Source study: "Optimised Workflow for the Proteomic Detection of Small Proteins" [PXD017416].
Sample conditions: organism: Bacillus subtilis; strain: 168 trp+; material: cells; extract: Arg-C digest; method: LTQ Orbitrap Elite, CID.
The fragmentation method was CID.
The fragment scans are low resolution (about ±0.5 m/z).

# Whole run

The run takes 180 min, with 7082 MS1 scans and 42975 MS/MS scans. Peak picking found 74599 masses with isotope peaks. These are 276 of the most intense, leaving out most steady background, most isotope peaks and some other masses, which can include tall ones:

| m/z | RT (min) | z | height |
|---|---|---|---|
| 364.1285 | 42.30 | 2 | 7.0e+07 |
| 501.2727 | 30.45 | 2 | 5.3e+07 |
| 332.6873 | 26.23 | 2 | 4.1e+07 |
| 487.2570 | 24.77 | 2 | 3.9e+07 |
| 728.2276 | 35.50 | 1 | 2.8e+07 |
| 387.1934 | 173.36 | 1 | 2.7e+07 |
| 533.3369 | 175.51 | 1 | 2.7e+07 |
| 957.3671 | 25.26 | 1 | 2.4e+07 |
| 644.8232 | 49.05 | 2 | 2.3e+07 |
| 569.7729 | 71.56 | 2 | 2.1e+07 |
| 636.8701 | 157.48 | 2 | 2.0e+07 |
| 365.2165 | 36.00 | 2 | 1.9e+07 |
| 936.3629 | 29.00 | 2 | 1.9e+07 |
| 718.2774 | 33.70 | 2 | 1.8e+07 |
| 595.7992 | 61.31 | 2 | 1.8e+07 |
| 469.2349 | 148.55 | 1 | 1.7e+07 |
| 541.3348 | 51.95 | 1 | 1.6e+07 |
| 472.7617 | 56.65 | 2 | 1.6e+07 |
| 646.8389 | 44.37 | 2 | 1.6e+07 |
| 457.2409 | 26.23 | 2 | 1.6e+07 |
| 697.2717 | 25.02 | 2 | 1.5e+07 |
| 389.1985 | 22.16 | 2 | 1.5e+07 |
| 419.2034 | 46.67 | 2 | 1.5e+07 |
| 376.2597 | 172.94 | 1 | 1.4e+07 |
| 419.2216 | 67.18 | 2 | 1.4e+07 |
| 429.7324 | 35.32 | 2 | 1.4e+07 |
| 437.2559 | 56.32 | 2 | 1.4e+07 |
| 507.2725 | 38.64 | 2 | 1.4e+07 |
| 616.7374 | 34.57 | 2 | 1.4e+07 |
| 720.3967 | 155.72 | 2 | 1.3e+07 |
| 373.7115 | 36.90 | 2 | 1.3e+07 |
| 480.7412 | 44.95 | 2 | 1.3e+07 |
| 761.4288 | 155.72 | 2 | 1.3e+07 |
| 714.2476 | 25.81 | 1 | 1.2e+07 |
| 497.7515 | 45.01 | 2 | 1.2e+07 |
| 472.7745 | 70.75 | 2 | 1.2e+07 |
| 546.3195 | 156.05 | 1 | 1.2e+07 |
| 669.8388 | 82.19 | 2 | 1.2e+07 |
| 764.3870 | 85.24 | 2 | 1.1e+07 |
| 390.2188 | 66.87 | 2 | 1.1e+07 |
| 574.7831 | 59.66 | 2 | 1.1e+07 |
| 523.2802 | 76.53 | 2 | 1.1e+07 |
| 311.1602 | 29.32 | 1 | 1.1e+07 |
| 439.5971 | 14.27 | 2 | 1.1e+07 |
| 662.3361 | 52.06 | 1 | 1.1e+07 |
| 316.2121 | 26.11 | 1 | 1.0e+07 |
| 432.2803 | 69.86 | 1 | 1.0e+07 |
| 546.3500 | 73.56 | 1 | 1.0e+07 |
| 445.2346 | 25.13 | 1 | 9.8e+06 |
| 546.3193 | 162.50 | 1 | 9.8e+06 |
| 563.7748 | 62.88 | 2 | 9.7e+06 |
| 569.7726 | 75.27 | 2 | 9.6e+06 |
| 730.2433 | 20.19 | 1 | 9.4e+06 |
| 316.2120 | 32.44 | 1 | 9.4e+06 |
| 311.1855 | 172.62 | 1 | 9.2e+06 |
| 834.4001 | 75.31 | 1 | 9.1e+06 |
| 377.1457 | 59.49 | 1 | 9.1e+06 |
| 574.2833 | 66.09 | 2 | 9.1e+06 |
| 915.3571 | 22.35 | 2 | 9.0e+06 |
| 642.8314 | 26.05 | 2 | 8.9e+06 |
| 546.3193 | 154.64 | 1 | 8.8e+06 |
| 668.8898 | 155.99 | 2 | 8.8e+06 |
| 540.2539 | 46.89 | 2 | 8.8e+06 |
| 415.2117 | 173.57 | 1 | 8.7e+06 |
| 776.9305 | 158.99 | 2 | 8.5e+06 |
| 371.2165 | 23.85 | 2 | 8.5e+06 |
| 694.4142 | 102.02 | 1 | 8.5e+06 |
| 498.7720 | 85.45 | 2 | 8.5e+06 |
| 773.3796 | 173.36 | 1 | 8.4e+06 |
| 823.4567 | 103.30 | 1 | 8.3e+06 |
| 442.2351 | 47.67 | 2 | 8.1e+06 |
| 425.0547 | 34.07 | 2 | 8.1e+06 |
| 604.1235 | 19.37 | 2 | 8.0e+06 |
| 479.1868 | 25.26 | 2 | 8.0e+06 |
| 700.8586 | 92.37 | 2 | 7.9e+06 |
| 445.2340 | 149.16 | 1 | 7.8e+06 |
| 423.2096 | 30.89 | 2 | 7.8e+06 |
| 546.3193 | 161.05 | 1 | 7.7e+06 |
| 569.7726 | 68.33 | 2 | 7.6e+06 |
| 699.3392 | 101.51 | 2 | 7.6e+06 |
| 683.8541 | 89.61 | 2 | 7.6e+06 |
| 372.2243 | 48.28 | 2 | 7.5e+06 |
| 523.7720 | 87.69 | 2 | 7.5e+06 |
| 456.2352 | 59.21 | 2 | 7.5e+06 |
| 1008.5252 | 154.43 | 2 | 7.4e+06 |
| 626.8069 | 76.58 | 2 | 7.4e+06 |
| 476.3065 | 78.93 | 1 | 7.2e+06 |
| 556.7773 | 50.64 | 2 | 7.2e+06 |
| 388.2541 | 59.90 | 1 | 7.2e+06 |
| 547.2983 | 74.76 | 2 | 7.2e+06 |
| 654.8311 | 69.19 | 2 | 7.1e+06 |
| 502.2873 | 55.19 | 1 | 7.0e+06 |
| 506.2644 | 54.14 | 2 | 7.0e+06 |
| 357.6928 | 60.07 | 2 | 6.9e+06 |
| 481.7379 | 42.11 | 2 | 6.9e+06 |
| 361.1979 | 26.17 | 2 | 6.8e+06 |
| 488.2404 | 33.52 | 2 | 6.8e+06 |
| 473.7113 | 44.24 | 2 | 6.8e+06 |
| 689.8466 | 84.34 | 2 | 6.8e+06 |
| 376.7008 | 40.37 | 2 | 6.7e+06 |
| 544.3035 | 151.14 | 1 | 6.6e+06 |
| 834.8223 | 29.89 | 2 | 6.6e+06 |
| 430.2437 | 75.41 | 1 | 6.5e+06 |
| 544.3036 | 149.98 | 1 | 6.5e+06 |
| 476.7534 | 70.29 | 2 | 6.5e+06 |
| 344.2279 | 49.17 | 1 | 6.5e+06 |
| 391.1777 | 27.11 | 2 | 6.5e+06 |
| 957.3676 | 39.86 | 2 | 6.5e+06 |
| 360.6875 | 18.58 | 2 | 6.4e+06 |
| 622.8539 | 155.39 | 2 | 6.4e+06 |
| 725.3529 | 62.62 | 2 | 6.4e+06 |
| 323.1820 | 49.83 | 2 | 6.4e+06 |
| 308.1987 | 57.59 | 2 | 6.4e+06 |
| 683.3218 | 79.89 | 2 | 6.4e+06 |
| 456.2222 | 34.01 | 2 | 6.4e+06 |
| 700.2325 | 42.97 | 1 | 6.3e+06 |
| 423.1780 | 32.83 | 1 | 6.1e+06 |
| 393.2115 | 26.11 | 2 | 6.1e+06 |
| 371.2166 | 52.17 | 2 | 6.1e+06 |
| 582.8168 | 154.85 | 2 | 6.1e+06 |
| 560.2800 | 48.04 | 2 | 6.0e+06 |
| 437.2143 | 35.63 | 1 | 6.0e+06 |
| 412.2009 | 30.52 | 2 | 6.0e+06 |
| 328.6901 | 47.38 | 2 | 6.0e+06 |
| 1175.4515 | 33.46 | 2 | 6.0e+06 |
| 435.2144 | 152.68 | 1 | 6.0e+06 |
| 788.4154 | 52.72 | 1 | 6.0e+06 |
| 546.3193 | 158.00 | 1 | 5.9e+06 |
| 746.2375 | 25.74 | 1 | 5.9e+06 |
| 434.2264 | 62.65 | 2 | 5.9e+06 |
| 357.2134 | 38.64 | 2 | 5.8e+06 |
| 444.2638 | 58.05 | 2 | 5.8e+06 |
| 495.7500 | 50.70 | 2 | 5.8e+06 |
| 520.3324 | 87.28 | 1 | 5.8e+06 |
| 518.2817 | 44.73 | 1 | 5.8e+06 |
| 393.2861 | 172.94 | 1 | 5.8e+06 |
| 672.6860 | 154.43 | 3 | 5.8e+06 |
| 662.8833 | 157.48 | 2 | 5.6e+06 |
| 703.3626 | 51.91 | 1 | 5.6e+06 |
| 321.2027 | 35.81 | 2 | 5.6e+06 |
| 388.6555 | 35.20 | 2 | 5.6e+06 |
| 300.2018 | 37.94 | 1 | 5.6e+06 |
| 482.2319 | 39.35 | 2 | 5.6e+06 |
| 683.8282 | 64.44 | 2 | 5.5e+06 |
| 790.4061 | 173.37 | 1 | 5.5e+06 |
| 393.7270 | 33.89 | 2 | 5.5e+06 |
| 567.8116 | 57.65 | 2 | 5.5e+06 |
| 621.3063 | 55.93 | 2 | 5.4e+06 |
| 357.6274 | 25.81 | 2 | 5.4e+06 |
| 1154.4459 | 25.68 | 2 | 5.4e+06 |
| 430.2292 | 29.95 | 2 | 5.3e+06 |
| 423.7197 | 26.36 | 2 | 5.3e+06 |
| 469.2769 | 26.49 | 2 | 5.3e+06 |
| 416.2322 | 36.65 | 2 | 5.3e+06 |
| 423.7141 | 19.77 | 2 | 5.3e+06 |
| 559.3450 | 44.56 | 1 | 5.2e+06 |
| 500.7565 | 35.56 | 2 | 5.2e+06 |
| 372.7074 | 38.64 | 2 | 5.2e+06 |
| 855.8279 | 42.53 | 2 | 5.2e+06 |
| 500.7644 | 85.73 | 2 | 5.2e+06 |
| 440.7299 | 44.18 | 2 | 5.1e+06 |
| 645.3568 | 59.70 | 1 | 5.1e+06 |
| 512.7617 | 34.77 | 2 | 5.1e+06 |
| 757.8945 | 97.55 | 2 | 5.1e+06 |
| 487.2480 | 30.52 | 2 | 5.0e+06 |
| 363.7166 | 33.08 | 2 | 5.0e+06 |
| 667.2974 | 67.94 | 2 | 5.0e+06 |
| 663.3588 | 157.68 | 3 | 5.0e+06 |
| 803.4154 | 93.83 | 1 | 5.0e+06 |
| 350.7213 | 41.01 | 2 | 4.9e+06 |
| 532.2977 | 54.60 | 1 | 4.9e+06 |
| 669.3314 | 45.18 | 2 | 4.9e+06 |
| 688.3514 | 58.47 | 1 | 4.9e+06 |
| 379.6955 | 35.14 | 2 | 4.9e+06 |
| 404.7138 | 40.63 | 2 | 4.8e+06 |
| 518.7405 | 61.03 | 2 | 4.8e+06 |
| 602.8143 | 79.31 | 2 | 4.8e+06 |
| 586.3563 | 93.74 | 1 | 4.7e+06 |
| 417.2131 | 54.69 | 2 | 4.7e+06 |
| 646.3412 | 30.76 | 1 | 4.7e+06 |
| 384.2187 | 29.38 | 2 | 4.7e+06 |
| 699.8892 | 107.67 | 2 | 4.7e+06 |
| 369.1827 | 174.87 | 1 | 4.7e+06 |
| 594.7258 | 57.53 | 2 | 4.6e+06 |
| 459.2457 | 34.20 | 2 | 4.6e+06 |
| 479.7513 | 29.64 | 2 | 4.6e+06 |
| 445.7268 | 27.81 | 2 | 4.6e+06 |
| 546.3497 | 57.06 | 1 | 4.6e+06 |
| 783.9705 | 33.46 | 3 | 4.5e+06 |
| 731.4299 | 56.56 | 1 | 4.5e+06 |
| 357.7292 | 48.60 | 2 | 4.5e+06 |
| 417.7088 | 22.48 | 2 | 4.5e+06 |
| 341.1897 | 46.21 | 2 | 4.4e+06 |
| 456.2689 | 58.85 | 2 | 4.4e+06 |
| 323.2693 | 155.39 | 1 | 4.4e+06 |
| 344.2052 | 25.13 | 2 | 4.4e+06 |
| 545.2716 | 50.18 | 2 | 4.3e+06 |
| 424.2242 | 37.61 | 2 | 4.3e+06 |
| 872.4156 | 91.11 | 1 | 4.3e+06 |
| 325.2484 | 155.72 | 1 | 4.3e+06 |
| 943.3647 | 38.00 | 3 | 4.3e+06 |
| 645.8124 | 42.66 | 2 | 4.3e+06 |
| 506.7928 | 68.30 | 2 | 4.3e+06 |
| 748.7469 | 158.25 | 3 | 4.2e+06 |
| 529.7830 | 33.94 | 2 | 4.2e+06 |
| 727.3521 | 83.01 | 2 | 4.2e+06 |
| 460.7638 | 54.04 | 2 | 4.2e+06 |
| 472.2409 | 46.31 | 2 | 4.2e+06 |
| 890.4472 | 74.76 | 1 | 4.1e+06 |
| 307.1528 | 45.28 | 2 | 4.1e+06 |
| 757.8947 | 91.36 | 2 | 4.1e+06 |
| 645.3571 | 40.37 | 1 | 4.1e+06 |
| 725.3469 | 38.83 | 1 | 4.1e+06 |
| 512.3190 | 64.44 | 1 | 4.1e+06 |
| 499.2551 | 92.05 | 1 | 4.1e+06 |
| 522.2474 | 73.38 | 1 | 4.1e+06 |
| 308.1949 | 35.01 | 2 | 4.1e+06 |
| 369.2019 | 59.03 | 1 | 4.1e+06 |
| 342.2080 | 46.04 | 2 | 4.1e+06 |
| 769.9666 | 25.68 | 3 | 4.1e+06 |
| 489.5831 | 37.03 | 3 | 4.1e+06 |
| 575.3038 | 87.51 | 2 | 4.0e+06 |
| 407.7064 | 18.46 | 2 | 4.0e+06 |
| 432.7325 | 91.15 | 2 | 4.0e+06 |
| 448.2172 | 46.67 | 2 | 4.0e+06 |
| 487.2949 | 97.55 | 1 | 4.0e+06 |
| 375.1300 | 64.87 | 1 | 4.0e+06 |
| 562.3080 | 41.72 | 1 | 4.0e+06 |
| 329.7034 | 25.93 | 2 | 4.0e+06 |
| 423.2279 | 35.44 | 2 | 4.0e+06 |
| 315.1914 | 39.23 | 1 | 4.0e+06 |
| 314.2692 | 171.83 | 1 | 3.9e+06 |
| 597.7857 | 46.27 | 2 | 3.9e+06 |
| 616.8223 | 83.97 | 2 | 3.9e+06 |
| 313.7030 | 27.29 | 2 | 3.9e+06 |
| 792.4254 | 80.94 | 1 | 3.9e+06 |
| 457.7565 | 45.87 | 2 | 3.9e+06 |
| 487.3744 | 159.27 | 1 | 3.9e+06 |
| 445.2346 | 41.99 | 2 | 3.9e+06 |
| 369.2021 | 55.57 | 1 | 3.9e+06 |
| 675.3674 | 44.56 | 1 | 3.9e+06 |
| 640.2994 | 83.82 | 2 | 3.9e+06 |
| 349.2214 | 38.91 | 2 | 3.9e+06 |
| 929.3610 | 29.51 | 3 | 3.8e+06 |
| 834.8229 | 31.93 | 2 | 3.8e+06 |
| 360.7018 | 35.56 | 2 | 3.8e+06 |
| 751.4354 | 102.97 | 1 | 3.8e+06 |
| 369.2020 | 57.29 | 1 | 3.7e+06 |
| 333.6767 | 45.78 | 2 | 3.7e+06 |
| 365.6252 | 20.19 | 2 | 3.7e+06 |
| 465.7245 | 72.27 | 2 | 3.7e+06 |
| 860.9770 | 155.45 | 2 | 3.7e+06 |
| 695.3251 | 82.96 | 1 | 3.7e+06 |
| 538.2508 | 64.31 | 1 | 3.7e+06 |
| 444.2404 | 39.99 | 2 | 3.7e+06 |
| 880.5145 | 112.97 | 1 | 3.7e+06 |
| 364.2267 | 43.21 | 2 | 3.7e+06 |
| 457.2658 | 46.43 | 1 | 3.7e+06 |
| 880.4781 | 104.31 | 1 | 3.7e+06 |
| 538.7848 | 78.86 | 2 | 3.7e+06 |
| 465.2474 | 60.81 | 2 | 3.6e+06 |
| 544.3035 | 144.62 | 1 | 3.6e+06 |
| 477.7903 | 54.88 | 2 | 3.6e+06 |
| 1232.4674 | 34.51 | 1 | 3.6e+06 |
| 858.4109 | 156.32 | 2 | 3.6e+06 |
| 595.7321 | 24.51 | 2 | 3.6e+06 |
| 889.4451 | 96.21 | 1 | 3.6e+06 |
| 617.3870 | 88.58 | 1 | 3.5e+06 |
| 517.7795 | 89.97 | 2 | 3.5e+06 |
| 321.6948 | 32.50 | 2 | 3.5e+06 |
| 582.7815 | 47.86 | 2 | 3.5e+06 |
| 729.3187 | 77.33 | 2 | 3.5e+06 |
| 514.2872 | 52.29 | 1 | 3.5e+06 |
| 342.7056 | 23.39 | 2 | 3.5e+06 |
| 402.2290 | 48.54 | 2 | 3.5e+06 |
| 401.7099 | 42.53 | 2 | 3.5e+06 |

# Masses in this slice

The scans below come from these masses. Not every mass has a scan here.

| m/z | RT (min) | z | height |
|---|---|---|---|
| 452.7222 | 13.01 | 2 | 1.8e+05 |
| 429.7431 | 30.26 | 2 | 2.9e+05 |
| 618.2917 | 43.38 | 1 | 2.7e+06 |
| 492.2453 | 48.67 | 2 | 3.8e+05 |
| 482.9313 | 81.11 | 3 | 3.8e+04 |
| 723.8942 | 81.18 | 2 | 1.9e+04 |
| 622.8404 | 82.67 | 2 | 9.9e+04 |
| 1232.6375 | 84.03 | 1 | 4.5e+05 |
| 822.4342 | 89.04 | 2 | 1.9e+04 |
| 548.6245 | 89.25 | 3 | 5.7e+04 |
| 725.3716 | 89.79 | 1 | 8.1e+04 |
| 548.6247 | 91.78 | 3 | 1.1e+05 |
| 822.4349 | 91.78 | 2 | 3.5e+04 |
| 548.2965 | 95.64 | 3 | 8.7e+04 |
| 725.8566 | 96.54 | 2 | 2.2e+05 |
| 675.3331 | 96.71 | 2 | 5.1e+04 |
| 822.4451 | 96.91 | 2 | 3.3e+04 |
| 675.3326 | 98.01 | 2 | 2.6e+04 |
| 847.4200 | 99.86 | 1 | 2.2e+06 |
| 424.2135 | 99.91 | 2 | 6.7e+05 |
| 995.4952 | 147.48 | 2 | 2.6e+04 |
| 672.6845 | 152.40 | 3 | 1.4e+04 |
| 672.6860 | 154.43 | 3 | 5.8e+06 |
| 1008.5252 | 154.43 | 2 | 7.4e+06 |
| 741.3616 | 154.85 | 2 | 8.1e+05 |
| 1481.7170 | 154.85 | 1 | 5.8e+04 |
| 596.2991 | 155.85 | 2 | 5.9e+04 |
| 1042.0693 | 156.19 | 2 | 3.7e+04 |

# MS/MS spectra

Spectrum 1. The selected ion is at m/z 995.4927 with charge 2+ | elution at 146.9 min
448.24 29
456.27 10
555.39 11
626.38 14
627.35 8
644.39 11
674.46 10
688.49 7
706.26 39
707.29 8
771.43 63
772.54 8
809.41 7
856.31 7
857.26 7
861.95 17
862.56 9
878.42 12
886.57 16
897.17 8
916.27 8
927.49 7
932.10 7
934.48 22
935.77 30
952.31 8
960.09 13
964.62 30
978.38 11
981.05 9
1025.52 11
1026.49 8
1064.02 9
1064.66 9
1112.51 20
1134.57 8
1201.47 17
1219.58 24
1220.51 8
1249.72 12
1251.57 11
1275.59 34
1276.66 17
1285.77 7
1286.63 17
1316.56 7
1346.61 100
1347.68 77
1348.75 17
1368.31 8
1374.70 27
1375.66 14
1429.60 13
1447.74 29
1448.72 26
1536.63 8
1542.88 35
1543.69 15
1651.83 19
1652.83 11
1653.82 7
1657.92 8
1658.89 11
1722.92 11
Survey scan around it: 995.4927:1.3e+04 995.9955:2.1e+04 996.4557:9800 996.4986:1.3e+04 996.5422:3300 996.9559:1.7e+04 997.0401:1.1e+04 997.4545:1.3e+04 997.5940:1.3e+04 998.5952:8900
Putative peptide: APVAGFTPDAEYPLIN[Deamidated]GEK
Certainty: high, 95%
Fragment assignments: 448.24 = y4, 674.46 = y6, 771.43 = y7, 934.48 = y8, 1134.57 = y10, 1249.72 = y11, 1346.61 = y12, 1447.74 = y13, 1651.83 = y15, 1722.92 = y16, 861.95 = y16^2, 960.09 = y18^2, 644.39 = b7, 856.31 = b9, 927.49 = b10, 1219.58 = b12, 1316.56 = b13, 1542.88 = b15, 1657.92 = b16, 626.38 = b7-H2O, 1201.47 = b12-H2O, 772.54 = y7 M+1, 1220.51 = b12 M+1, 1347.68 = y12 M+1, 1448.72 = y13 M+1, 1543.69 = b15 M+1, 1652.83 = y15 M+1

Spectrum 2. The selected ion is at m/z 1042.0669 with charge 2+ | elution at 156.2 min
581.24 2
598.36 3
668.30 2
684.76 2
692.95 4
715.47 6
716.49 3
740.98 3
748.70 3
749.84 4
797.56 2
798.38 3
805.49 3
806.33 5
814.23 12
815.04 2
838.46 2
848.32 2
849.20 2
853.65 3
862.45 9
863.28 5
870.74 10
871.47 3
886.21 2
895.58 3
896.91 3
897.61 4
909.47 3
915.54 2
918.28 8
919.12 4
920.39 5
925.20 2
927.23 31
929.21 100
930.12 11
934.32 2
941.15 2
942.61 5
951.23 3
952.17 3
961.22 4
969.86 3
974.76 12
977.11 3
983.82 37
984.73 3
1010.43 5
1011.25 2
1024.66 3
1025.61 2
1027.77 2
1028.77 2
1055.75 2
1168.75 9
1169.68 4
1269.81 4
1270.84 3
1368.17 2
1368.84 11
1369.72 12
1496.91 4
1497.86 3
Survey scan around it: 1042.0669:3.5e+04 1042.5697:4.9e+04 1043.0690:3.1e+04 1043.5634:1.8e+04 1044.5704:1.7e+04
Putative peptide: LLPGRM[Oxidation]GGEQITVQNLEIV
Certainty: high, 90%
Close rivals: LLP[Oxidation]GRMGGEQITVQNLEIV, very low, 5%
Fragment assignments (best match): 715.47 = y6, 915.54 = y8, 929.21 = y17^2, 1055.75 = b10, 1168.75 = b11, 1269.81 = b12, 1368.84 = b13, 1496.91 = b14, 862.45 = b16^2, 927.23 = b17^2, 983.82 = b18^2, 797.56 = y7-NH3, 897.61 = y8-H2O, 909.47 = b9-H2O, 974.76 = b18-H2O^2, 716.49 = y6 M+1, 1169.68 = b11 M+1, 1270.84 = b12 M+1, 1369.72 = b13 M+1, 1497.86 = b14 M+1

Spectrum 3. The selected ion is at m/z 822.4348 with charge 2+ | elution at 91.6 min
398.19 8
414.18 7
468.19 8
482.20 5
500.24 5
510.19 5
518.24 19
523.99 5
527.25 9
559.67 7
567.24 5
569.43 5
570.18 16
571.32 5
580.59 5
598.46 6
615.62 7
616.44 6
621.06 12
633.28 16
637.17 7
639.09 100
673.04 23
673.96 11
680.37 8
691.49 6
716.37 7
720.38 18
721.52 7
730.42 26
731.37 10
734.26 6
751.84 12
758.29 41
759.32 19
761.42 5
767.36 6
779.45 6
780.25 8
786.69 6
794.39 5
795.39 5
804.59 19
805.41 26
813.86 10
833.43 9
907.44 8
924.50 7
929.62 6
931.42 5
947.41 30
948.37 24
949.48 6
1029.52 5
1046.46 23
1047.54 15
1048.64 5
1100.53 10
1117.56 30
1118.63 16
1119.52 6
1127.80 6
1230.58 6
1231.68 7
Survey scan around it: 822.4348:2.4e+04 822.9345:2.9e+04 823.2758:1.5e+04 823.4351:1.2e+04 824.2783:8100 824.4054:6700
Putative peptide: AIDNLAVNLSN[Deamidated]ENKK
Certainty: high, 90%
Close rivals: AIDNLAVNLSNEN[Deamidated]KK, very low, 5%
Fragment assignments (best match): 518.24 = y4, 633.28 = y5, 720.38 = y6, 833.43 = y7, 947.41 = y8, 1046.46 = y9, 1117.56 = y10, 1230.58 = y11, 673.04 = y12^2, 730.42 = y13^2, 414.18 = b4, 527.25 = b5, 924.50 = b9, 500.24 = y4-H2O, 1029.52 = y9-NH3, 1100.53 = y10-NH3, 510.19 = b5-NH3, 680.37 = b7-NH3, 794.39 = b8-NH3, 907.44 = b9-NH3, 721.52 = y6 M+1, 1047.54 = y9 M+1, 1118.63 = y10 M+1

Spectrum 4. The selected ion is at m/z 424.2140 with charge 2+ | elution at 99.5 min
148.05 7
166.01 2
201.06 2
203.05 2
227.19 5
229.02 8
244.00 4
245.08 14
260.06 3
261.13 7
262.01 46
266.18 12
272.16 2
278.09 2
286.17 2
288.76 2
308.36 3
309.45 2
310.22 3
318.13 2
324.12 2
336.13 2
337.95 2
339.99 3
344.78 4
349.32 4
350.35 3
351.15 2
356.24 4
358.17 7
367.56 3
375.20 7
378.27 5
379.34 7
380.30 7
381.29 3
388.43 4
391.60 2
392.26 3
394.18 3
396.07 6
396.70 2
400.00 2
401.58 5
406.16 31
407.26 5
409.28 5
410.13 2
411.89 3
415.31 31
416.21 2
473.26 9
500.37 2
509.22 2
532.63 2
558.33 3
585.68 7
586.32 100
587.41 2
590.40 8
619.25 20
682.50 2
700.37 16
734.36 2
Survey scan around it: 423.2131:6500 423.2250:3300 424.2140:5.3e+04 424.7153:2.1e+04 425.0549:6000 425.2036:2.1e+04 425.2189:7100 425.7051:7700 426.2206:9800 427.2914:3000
Putative peptide: IDPFINE
Certainty: very high, 99%
Fragment assignments: 148.05 = y1, 262.01 = y2, 375.20 = y3, 619.25 = y5, 229.02 = b2, 473.26 = b4, 586.32 = b5, 700.37 = b6, 245.08 = y2-NH3, 358.17 = y3-NH3, 201.06 = a2, 558.33 = a5, 415.31 = parent-H2O^2, 587.41 = b5 M+1

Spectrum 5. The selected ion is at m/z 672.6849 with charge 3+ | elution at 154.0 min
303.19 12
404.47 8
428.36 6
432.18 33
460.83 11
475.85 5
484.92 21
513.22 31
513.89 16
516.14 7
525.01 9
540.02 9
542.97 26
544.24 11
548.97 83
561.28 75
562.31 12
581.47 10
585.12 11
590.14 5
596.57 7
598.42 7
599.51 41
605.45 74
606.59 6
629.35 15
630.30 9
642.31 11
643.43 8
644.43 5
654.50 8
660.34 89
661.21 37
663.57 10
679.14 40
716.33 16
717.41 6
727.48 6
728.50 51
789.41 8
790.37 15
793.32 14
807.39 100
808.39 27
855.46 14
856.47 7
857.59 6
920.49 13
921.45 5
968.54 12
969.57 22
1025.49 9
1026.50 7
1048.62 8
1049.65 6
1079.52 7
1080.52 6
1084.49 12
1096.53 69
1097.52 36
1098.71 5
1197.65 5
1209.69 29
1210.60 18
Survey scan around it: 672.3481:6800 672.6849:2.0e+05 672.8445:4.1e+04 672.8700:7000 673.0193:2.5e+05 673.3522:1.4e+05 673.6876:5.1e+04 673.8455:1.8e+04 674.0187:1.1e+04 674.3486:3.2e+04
Putative peptide: PATITNEQLGALFVEEQR
Certainty: very high, 99%
Fragment assignments: 303.19 = y2, 432.18 = y3, 561.28 = y4, 660.34 = y5, 807.39 = y6, 920.49 = y7, 460.83 = y7^2, 1048.62 = y9, 525.01 = y9^2, 581.47 = y10^2, 598.42 = b6, 727.48 = b7, 855.46 = b8, 968.54 = b9, 484.92 = b9^2, 1025.49 = b10, 513.22 = b10^2, 1096.53 = b11, 548.97 = b11^2, 1209.69 = b12, 605.45 = b12^2, 679.14 = b13^2, 728.50 = b14^2, 793.32 = b15^2, 544.24 = y4-NH3, 642.31 = y5-H2O, 789.41 = y6-H2O, 790.37 = y6-NH3, 475.85 = b9-H2O^2, 1079.52 = b11-NH3, 540.02 = b11-H2O^2, 596.57 = b12-H2O^2, 562.31 = y4 M+1, 661.21 = y5 M+1, 808.39 = y6 M+1, 856.47 = b8 M+1, 1026.50 = b10 M+1, 1049.65 = y9 M+1, 1097.52 = b11 M+1, 1210.60 = b12 M+1

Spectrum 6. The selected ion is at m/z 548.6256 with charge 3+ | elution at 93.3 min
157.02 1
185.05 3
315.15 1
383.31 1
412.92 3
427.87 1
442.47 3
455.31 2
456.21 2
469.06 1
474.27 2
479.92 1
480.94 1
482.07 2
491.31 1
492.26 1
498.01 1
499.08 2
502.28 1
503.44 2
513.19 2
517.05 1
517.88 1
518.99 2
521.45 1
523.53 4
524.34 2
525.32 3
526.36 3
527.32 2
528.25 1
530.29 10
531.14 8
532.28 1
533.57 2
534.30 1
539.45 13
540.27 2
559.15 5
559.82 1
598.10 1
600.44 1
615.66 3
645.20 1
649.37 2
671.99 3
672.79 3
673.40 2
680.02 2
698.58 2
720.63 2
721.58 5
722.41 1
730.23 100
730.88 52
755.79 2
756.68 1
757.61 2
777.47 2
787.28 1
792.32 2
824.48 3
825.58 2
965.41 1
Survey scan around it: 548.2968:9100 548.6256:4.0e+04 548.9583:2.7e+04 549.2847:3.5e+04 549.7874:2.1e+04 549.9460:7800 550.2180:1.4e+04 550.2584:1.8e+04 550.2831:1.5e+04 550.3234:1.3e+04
Putative peptide: AIDNLAVNLSNEN[Deamidated]KK
Certainty: low, 55%
Close rivals: AIDNLAVNLSN[Deamidated]ENKK, very low, 30%; AIDNLAVN[Deamidated]LSNENKK, very low, 10%
Fragment assignments (best match): 730.23 = y13^2, 525.32 = y14^3, 185.05 = b2, 721.58 = y13-H2O^2

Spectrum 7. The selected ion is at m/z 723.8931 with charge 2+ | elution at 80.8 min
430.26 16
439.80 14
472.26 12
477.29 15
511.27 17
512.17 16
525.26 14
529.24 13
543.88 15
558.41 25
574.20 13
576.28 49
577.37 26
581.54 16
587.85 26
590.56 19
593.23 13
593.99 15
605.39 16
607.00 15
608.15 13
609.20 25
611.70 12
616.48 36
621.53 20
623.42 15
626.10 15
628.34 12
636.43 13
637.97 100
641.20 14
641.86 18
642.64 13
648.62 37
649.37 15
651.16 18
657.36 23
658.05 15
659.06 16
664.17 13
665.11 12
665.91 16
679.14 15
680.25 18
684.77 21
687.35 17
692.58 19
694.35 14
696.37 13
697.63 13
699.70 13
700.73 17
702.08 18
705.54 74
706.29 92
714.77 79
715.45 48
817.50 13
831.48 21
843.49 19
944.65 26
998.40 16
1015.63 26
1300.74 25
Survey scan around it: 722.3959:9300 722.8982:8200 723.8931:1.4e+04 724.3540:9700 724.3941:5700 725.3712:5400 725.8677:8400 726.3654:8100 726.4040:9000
Putative peptide: GDTSAATKVGELVAK
Certainty: very high, 99%
Fragment assignments: 430.26 = y4, 616.48 = y6, 715.45 = y7, 843.49 = y8, 944.65 = y9, 1015.63 = y10, 543.88 = y11^2, 637.97 = y13^2, 831.48 = b9, 1300.74 = b14, 714.77 = parent-H2O^2

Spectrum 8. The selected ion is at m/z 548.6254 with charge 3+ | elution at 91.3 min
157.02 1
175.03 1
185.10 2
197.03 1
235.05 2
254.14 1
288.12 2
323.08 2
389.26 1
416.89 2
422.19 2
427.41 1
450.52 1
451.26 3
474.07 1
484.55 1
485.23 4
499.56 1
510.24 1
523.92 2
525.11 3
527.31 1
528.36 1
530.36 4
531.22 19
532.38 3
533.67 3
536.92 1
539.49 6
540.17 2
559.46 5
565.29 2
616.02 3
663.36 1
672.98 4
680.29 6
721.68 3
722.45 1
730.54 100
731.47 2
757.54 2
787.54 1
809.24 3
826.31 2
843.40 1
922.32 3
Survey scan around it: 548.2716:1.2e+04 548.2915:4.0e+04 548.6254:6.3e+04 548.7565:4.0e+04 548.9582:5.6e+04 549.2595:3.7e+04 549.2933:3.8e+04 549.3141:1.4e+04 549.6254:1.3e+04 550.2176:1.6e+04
Putative peptide: AIDNLAVN[Deamidated]LSNENKK
Certainty: low, 60%
Close rivals: AIDNLAVNLSN[Deamidated]ENKK, very low, 30%; AIDNLAVNLSNEN[Deamidated]KK, very low, 5%
Fragment assignments (best match): 559.46 = y10^2, 616.02 = y11^2, 672.98 = y12^2, 730.54 = y13^2, 525.11 = y14^3, 680.29 = b7-NH3

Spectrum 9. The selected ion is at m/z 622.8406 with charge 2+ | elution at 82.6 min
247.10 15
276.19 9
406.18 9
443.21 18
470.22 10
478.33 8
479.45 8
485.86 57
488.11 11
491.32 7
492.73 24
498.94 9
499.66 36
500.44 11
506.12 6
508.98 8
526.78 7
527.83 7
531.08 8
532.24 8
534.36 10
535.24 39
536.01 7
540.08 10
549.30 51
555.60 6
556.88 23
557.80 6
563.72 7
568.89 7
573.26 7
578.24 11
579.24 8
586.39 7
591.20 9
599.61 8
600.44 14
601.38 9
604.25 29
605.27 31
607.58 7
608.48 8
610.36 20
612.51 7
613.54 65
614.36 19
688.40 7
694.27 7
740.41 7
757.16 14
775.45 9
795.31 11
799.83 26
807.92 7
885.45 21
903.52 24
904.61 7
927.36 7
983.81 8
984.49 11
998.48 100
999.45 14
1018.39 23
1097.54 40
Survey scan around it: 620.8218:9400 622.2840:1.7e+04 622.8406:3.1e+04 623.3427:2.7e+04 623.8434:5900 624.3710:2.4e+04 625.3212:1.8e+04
Putative peptide: ILDQSAEKIVE
Certainty: very high, 99%
Fragment assignments: 247.10 = y2, 488.11 = y4, 688.40 = y6, 775.45 = y7, 903.52 = y8, 1018.39 = y9, 470.22 = b4, 757.16 = b7, 885.45 = b8, 998.48 = b9, 499.66 = b9^2, 1097.54 = b10, 549.30 = b10^2, 740.41 = b7-NH3, 443.21 = b8^2 or y8-H2O^2, 613.54 = parent-H2O^2, 904.61 = y8 M+1, 999.45 = b9 M+1

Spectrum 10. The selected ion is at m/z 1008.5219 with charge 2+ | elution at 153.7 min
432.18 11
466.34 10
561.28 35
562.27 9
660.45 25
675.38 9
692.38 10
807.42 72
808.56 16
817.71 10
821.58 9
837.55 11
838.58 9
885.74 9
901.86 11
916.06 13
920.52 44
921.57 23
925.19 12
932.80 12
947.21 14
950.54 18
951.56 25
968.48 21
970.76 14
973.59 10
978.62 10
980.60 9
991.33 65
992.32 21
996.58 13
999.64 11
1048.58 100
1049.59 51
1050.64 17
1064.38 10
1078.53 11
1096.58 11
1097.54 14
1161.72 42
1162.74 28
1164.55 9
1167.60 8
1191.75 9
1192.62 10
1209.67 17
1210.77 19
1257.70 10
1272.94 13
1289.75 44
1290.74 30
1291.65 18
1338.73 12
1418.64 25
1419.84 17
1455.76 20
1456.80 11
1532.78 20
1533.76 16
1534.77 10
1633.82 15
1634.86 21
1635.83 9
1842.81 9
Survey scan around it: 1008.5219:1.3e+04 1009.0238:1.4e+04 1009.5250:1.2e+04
Same neutral mass as scan 5, at another charge and at about the same time. Recurring here: that scan's b11, b12, y3, y4, y5, y6, y7 and y9.
Putative peptide: PATITNEQLGALFVEEQR
Certainty: very high, 99%
Fragment assignments: 432.18 = y3, 561.28 = y4, 660.45 = y5, 807.42 = y6, 920.52 = y7, 1048.58 = y9, 1161.72 = y10, 1289.75 = y11, 1418.64 = y12, 1532.78 = y13, 1633.82 = y14, 817.71 = y14^2, 968.48 = b9, 1096.58 = b11, 1209.67 = b12, 1455.76 = b14, 973.59 = y8-H2O, 466.34 = b5-H2O, 950.54 = b9-H2O, 1078.53 = b11-H2O, 1191.75 = b12-H2O, 1192.62 = b12-NH3, 1338.73 = b13-H2O, 999.64 = parent-H2O^2, 562.27 = y4 M+1, 808.56 = y6 M+1, 921.57 = y7 M+1, 1049.59 = y9 M+1, 1162.74 = y10 M+1, 1290.74 = y11 M+1, 1456.80 = b14 M+1, 1533.76 = y13 M+1

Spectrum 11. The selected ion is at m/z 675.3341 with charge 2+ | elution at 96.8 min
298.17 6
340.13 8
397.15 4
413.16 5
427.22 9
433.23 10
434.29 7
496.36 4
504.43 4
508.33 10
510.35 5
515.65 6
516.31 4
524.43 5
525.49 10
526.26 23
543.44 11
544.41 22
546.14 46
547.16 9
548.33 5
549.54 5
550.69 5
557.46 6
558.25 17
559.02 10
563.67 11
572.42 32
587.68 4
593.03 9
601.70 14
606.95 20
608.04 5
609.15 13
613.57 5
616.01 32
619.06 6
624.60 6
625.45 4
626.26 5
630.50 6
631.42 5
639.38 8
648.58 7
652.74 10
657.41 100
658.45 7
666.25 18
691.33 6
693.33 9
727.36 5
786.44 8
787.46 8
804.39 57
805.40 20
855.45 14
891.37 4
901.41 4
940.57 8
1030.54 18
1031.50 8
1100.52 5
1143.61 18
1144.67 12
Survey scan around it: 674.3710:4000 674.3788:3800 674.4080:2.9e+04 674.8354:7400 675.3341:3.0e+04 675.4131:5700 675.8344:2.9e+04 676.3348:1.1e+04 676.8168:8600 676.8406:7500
Putative peptide: LDGKNEFPEIST
Certainty: very high, 99%
Fragment assignments: 546.14 = y5, 693.33 = y6, 657.41 = b6, 804.39 = b7, 901.41 = b8, 1030.54 = b9, 1143.61 = b10, 572.42 = b10^2, 616.01 = b11^2, 397.15 = b4-NH3, 510.35 = b5-H2O, 639.38 = b6-H2O, 786.44 = b7-H2O, 787.46 = b7-NH3, 666.25 = parent-H2O^2, 547.16 = y5 M+1, 658.45 = b6 M+1, 805.40 = b7 M+1, 1031.50 = b9 M+1, 1144.67 = b10 M+1

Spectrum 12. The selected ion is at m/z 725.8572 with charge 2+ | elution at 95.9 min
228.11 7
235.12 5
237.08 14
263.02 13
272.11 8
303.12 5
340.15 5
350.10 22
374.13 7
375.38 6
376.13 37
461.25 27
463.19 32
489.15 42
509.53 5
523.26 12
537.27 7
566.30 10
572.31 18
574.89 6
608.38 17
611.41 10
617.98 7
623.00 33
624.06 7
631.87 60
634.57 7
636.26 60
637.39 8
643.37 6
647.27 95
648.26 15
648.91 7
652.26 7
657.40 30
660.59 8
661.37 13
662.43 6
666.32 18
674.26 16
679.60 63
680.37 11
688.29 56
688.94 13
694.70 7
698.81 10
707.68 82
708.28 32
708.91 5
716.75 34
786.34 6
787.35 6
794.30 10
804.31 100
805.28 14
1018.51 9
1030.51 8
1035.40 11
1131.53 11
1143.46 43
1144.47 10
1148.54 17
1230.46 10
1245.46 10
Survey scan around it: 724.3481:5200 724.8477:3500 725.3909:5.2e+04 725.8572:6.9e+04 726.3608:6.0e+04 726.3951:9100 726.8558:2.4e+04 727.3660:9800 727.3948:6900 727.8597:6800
Against scan 11, this peptide measures about 101.05 Da heavier. Shared peaks include that scan's b6, b7, b9, b10 and b10^2. Shifted by that mass, divided by the ion's charge: scan 11's b11^2 to 666.32 (b12^2 here), y5 to 647.27 (y6 here), y6 to 794.30 (y7 here).
Putative peptide: LDGKNEFPEISTT
Certainty: very high, 99%
Fragment assignments: 647.27 = y6, 794.30 = y7, 657.40 = b6, 804.31 = b7, 1030.51 = b9, 1143.46 = b10, 572.31 = b10^2, 1230.46 = b11, 666.32 = b12^2, 1148.54 = y10-NH3, 786.34 = b7-H2O, 787.35 = b7-NH3, 716.75 = parent-H2O^2, 648.26 = y6 M+1, 805.28 = b7 M+1, 1144.47 = b10 M+1

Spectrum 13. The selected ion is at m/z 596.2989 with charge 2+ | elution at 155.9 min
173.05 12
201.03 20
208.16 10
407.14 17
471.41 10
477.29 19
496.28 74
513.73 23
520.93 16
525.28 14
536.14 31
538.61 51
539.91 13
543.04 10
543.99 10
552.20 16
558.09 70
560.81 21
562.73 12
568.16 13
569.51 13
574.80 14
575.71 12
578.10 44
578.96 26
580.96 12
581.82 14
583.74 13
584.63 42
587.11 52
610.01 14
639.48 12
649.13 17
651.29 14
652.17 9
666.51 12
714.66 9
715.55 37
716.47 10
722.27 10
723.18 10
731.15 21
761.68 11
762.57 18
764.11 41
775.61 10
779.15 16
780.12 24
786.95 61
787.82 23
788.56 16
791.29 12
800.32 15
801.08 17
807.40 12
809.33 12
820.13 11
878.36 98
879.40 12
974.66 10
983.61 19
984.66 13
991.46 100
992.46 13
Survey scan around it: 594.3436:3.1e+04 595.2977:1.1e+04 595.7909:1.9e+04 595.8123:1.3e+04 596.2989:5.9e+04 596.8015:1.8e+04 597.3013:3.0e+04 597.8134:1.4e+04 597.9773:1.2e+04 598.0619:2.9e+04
Putative peptide: SLLNDIEEMK
Certainty: very high, 99%
Fragment assignments: 407.14 = y3, 536.14 = y4, 649.13 = y5, 764.11 = y6, 878.36 = y7, 991.46 = y8, 496.28 = y8^2, 201.03 = b2, 525.28 = b5-H2O, 173.05 = a2, 587.11 = parent-H2O^2, 879.40 = y7 M+1, 992.46 = y8 M+1

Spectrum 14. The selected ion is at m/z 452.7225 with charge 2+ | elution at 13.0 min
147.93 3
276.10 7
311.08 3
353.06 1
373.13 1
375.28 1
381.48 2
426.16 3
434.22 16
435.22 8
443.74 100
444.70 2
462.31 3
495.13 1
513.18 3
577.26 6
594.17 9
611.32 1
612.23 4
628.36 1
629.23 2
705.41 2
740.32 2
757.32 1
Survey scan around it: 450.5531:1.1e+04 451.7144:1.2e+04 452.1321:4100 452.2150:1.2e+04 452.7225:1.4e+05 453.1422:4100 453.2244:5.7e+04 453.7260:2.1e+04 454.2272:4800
Putative peptide: QAQDSVKE
Certainty: very high, 99%
Fragment assignments: 147.93 = y1, 276.10 = y2, 375.28 = y3, 462.31 = y4, 577.26 = y5, 629.23 = b6, 757.32 = b7, 311.08 = b3-NH3, 426.16 = b4-NH3, 513.18 = b5-NH3, 612.23 = b6-NH3, 443.74 = parent-H2O^2

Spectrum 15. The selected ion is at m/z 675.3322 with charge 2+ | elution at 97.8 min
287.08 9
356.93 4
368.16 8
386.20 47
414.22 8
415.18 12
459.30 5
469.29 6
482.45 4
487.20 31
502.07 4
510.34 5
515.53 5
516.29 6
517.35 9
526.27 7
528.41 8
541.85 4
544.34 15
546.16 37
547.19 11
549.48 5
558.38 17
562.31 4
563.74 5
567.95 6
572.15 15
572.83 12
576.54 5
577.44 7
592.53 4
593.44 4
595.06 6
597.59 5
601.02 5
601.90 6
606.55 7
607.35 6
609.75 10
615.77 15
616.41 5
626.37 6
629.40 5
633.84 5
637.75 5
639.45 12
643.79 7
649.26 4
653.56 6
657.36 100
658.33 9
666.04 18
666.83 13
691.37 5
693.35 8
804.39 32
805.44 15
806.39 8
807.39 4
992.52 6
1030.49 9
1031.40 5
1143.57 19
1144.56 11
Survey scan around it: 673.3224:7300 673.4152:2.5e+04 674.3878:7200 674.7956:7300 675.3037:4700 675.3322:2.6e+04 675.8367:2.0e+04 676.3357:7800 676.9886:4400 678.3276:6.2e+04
Same precursor as scan 11. Shared peaks include scan 11's b6, b7, b9, b10, b11^2, y5 and y6.
Putative peptide: LDGKNEFPEIST
Certainty: very high, 99%
Fragment assignments: 546.16 = y5, 693.35 = y6, 414.22 = b4, 657.36 = b6, 804.39 = b7, 1030.49 = b9, 1143.57 = b10, 615.77 = b11^2, 609.75 = y11-H2O^2, 510.34 = b5-H2O, 639.45 = b6-H2O, 386.20 = a4, 547.19 = y5 M+1, 658.33 = b6 M+1, 805.44 = b7 M+1, 1031.40 = b9 M+1, 1144.56 = b10 M+1

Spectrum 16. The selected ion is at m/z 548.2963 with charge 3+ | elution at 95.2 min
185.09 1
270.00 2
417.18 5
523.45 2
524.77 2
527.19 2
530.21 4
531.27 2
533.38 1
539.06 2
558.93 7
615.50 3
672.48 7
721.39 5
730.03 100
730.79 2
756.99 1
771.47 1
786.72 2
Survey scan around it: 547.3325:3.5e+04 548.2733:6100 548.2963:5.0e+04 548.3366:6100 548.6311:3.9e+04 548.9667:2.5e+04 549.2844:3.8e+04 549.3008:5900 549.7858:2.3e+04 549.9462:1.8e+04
Putative peptide: AIDNLAVNLSNENKK
Certainty: very high, 99%
Fragment assignments: 417.18 = y7^2, 558.93 = y10^2, 615.50 = y11^2, 672.48 = y12^2, 730.03 = y13^2, 524.77 = y14^3

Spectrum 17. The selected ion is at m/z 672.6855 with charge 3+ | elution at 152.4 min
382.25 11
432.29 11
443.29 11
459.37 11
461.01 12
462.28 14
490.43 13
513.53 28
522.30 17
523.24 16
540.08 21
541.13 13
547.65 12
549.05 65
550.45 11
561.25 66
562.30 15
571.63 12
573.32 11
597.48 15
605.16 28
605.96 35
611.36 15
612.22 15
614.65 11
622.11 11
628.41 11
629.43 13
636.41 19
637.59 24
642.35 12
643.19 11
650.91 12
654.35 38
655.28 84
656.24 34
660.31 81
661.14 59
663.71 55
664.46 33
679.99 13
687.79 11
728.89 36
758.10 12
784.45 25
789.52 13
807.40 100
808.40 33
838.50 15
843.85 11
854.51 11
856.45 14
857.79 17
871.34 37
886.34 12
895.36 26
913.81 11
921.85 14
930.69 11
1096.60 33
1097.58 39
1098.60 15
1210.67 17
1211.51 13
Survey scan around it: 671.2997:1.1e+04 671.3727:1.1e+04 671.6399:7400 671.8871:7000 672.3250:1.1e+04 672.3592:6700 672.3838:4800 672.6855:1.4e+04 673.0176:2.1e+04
Same precursor as scan 5, but 2 min earlier. Recurring here: that scan's b10^2, b11, b11^2, b14^2, y3, y4, y5 and y6.
Putative peptide: PATITNEQLGALFVEEQR
Certainty: high, 90%
Fragment assignments: 432.29 = y3, 561.25 = y4, 660.31 = y5, 807.40 = y6, 513.53 = b10^2, 1096.60 = b11, 549.05 = b11^2, 728.89 = b14^2, 857.79 = b16^2, 921.85 = b17^2, 642.35 = y5-H2O, 562.30 = y4 M+1, 808.40 = y6 M+1

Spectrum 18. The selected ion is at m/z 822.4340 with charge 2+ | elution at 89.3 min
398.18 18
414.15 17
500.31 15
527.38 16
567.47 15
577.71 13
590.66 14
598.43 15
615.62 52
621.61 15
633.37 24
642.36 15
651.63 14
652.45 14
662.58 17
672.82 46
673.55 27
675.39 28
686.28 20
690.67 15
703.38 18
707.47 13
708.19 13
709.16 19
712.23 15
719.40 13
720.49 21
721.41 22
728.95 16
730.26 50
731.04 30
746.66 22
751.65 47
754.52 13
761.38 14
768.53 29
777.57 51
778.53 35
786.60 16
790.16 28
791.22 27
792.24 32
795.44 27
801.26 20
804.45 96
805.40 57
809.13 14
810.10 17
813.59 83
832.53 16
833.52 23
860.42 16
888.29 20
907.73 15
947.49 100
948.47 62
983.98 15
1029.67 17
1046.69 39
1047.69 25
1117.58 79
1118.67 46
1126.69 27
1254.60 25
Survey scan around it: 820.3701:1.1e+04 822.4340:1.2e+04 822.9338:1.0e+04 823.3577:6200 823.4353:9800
The same precursor as scan 3, but 2 min earlier. A modification may sit on another residue here, which would move the fragments between the two sites. The peaks in common include scan 3's y5, y6, y7, y8, y9, y10, y12^2 and y13^2.
Putative peptide: AIDNLAVNLSNEN[Deamidated]KK
Certainty: low, 55%
Close rivals: AIDNLAVNLSN[Deamidated]ENKK, very low, 35%; AIDNLAVN[Deamidated]LSNENKK, very low, 5%
Fragment assignments (best match): 633.37 = y5, 720.49 = y6, 833.52 = y7, 947.49 = y8, 1046.69 = y9, 1117.58 = y10, 672.82 = y12^2, 730.26 = y13^2, 414.15 = b4, 527.38 = b5, 598.43 = b6, 1254.60 = b12, 703.38 = y6-NH3, 813.59 = parent-H2O^2, 948.47 = y8 M+1, 1047.69 = y9 M+1, 1118.67 = y10 M+1

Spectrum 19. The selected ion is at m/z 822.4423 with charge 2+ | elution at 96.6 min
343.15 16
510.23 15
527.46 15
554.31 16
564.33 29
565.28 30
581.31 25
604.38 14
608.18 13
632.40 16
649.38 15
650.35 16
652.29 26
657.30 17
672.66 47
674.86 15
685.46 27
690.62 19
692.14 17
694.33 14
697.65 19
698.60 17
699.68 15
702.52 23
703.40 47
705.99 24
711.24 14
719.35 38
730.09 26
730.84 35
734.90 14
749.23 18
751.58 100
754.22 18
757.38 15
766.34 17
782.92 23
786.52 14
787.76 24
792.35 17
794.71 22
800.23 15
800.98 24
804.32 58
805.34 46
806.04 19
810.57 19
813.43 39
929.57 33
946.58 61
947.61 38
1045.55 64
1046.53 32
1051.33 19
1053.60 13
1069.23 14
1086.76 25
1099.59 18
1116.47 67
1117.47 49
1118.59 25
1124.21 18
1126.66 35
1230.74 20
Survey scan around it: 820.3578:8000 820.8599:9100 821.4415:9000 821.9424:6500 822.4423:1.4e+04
Putative peptide: AIDNLAVNLSNENKK at M+1
Certainty: very high, 99%
Fragment assignments: 632.40 = y5, 719.35 = y6, 946.58 = y8, 1045.55 = y9, 1116.47 = y10, 672.66 = y12^2, 730.09 = y13^2, 786.52 = y14^2, 527.46 = b5, 1099.59 = y10-NH3, 510.23 = b5-NH3, 581.31 = b6-NH3, 947.61 = y8 M+1, 1046.53 = y9 M+1, 1117.47 = y10 M+1

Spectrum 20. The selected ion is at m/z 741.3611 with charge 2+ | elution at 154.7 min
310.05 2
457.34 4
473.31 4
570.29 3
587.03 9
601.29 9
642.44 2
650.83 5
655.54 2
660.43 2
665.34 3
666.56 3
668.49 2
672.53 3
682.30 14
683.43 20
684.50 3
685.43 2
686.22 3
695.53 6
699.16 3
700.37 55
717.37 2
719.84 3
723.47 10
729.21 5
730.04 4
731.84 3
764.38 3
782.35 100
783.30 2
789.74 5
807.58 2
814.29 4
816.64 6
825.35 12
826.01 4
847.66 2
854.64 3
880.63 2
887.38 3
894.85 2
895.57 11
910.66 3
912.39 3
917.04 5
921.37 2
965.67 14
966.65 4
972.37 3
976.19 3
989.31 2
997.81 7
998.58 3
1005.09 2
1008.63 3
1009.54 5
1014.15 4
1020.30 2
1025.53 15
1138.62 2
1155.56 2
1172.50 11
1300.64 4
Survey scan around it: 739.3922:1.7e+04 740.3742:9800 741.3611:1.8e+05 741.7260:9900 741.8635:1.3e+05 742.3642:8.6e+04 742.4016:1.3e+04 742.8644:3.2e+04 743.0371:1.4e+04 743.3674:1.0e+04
Putative peptide: TEIENLPDLFQY
Certainty: very high, 99%
Fragment assignments: 310.05 = y2, 457.34 = y3, 782.35 = y6, 895.57 = y7, 1009.54 = y8, 1138.62 = y9, 473.31 = b4, 587.03 = b5, 700.37 = b6, 912.39 = b8, 1025.53 = b9, 1172.50 = b10, 1300.64 = b11, 764.38 = y6-H2O, 682.30 = b6-H2O, 683.43 = b6-NH3, 1008.63 = b9-NH3, 1155.56 = b10-NH3, 684.50 = b6-NH3 M+1, 783.30 = y6 M+1

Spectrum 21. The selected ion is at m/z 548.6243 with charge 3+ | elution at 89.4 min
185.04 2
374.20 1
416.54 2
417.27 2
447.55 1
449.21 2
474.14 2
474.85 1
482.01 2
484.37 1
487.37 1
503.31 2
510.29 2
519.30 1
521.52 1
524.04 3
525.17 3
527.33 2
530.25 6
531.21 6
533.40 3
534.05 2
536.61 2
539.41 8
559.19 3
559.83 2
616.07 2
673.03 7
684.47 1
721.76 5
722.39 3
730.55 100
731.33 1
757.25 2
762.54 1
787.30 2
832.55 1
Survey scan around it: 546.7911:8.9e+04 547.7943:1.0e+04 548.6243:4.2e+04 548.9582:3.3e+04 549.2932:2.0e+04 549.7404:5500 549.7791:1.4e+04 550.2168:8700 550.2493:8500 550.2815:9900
Putative peptide: AIDNLAVNLSNEN[Deamidated]KK
Certainty: low, 55%
Close rivals: AIDNLAVN[Deamidated]LSNENKK, very low, 30%; AIDNLAVNLSN[Deamidated]ENKK, very low, 10%
Fragment assignments (best match): 524.04 = y9^2, 559.19 = y10^2, 616.07 = y11^2, 673.03 = y12^2, 449.21 = y12^3, 730.55 = y13^2, 525.17 = y14^3

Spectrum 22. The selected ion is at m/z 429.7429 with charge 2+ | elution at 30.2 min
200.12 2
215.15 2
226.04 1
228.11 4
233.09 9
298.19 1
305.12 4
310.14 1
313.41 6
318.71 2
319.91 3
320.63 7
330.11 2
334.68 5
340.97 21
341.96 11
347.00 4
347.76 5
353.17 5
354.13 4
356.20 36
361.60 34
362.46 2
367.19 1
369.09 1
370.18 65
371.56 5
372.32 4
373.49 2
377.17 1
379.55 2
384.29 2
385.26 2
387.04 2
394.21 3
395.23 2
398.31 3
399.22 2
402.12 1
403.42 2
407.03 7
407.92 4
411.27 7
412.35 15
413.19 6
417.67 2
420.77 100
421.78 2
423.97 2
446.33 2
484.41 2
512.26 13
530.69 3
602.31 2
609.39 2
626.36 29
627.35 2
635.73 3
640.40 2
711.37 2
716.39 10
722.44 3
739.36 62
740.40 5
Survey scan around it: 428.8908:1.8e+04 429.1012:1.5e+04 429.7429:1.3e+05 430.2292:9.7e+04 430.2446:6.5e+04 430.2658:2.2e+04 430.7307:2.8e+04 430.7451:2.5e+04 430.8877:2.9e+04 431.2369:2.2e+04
Putative peptide: AANRVNIT
Certainty: very high, 99%
Fragment assignments: 233.09 = y2, 446.33 = y4, 602.31 = y5, 716.39 = y6, 394.21 = y7^2, 512.26 = b5, 626.36 = b6, 739.36 = b7, 370.18 = b7^2, 722.44 = b7-NH3, 420.77 = parent-H2O^2, 627.35 = b6 M+1, 740.40 = b7 M+1

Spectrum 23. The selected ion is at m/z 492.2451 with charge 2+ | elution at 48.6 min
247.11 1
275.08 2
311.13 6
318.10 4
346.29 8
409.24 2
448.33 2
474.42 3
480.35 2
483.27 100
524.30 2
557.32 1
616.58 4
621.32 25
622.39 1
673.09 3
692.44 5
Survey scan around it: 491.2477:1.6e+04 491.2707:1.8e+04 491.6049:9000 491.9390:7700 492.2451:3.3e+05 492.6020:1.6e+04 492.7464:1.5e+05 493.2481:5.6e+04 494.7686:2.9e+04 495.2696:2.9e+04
Putative peptide: QYAPDYVK
Certainty: very high, 99%
Fragment assignments: 409.24 = y3, 621.32 = y5, 311.13 = y5^2, 692.44 = y6, 275.08 = b2-NH3, 346.29 = b3-NH3, 483.27 = parent-H2O^2, 622.39 = y5 M+1

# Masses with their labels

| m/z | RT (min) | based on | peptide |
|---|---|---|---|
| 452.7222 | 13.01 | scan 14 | QAQDSVKE |
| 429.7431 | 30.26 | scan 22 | AANRVNIT |
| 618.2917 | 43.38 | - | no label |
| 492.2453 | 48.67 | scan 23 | QYAPDYVK |
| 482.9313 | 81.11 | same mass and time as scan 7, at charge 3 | GDTSAATKVGELVAK |
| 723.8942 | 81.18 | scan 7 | GDTSAATKVGELVAK |
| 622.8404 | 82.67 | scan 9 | ILDQSAEKIVE |
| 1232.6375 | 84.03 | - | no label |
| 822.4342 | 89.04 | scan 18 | AIDNLAVNLSNEN[Deamidated]KK (site uncertain) |
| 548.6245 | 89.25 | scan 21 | AIDNLAVNLSNEN[Deamidated]KK (site uncertain) |
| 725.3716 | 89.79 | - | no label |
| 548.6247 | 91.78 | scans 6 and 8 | AIDNLAVN[Deamidated]LSNENKK (site uncertain) |
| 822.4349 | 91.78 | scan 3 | AIDNLAVNLSN[Deamidated]ENKK (site uncertain) |
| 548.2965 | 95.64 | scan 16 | AIDNLAVNLSNENKK |
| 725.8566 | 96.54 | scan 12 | LDGKNEFPEISTT |
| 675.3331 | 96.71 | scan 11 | LDGKNEFPEIST |
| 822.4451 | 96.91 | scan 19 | AIDNLAVNLSNENKK at M+1 |
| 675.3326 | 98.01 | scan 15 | LDGKNEFPEIST |
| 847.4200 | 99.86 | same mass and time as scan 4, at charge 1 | IDPFINE |
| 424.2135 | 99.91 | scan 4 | IDPFINE |
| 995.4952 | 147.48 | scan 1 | APVAGFTPDAEYPLIN[Deamidated]GEK |
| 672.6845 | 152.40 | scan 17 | PATITNEQLGALFVEEQR |
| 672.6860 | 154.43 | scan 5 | PATITNEQLGALFVEEQR |
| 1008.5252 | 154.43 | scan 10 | PATITNEQLGALFVEEQR |
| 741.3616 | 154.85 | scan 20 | TEIENLPDLFQY |
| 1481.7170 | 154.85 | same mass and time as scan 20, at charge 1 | TEIENLPDLFQY |
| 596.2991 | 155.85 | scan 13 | SLLNDIEEMK |
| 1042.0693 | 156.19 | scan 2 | LLPGRM[Oxidation]GGEQITVQNLEIV (site uncertain) |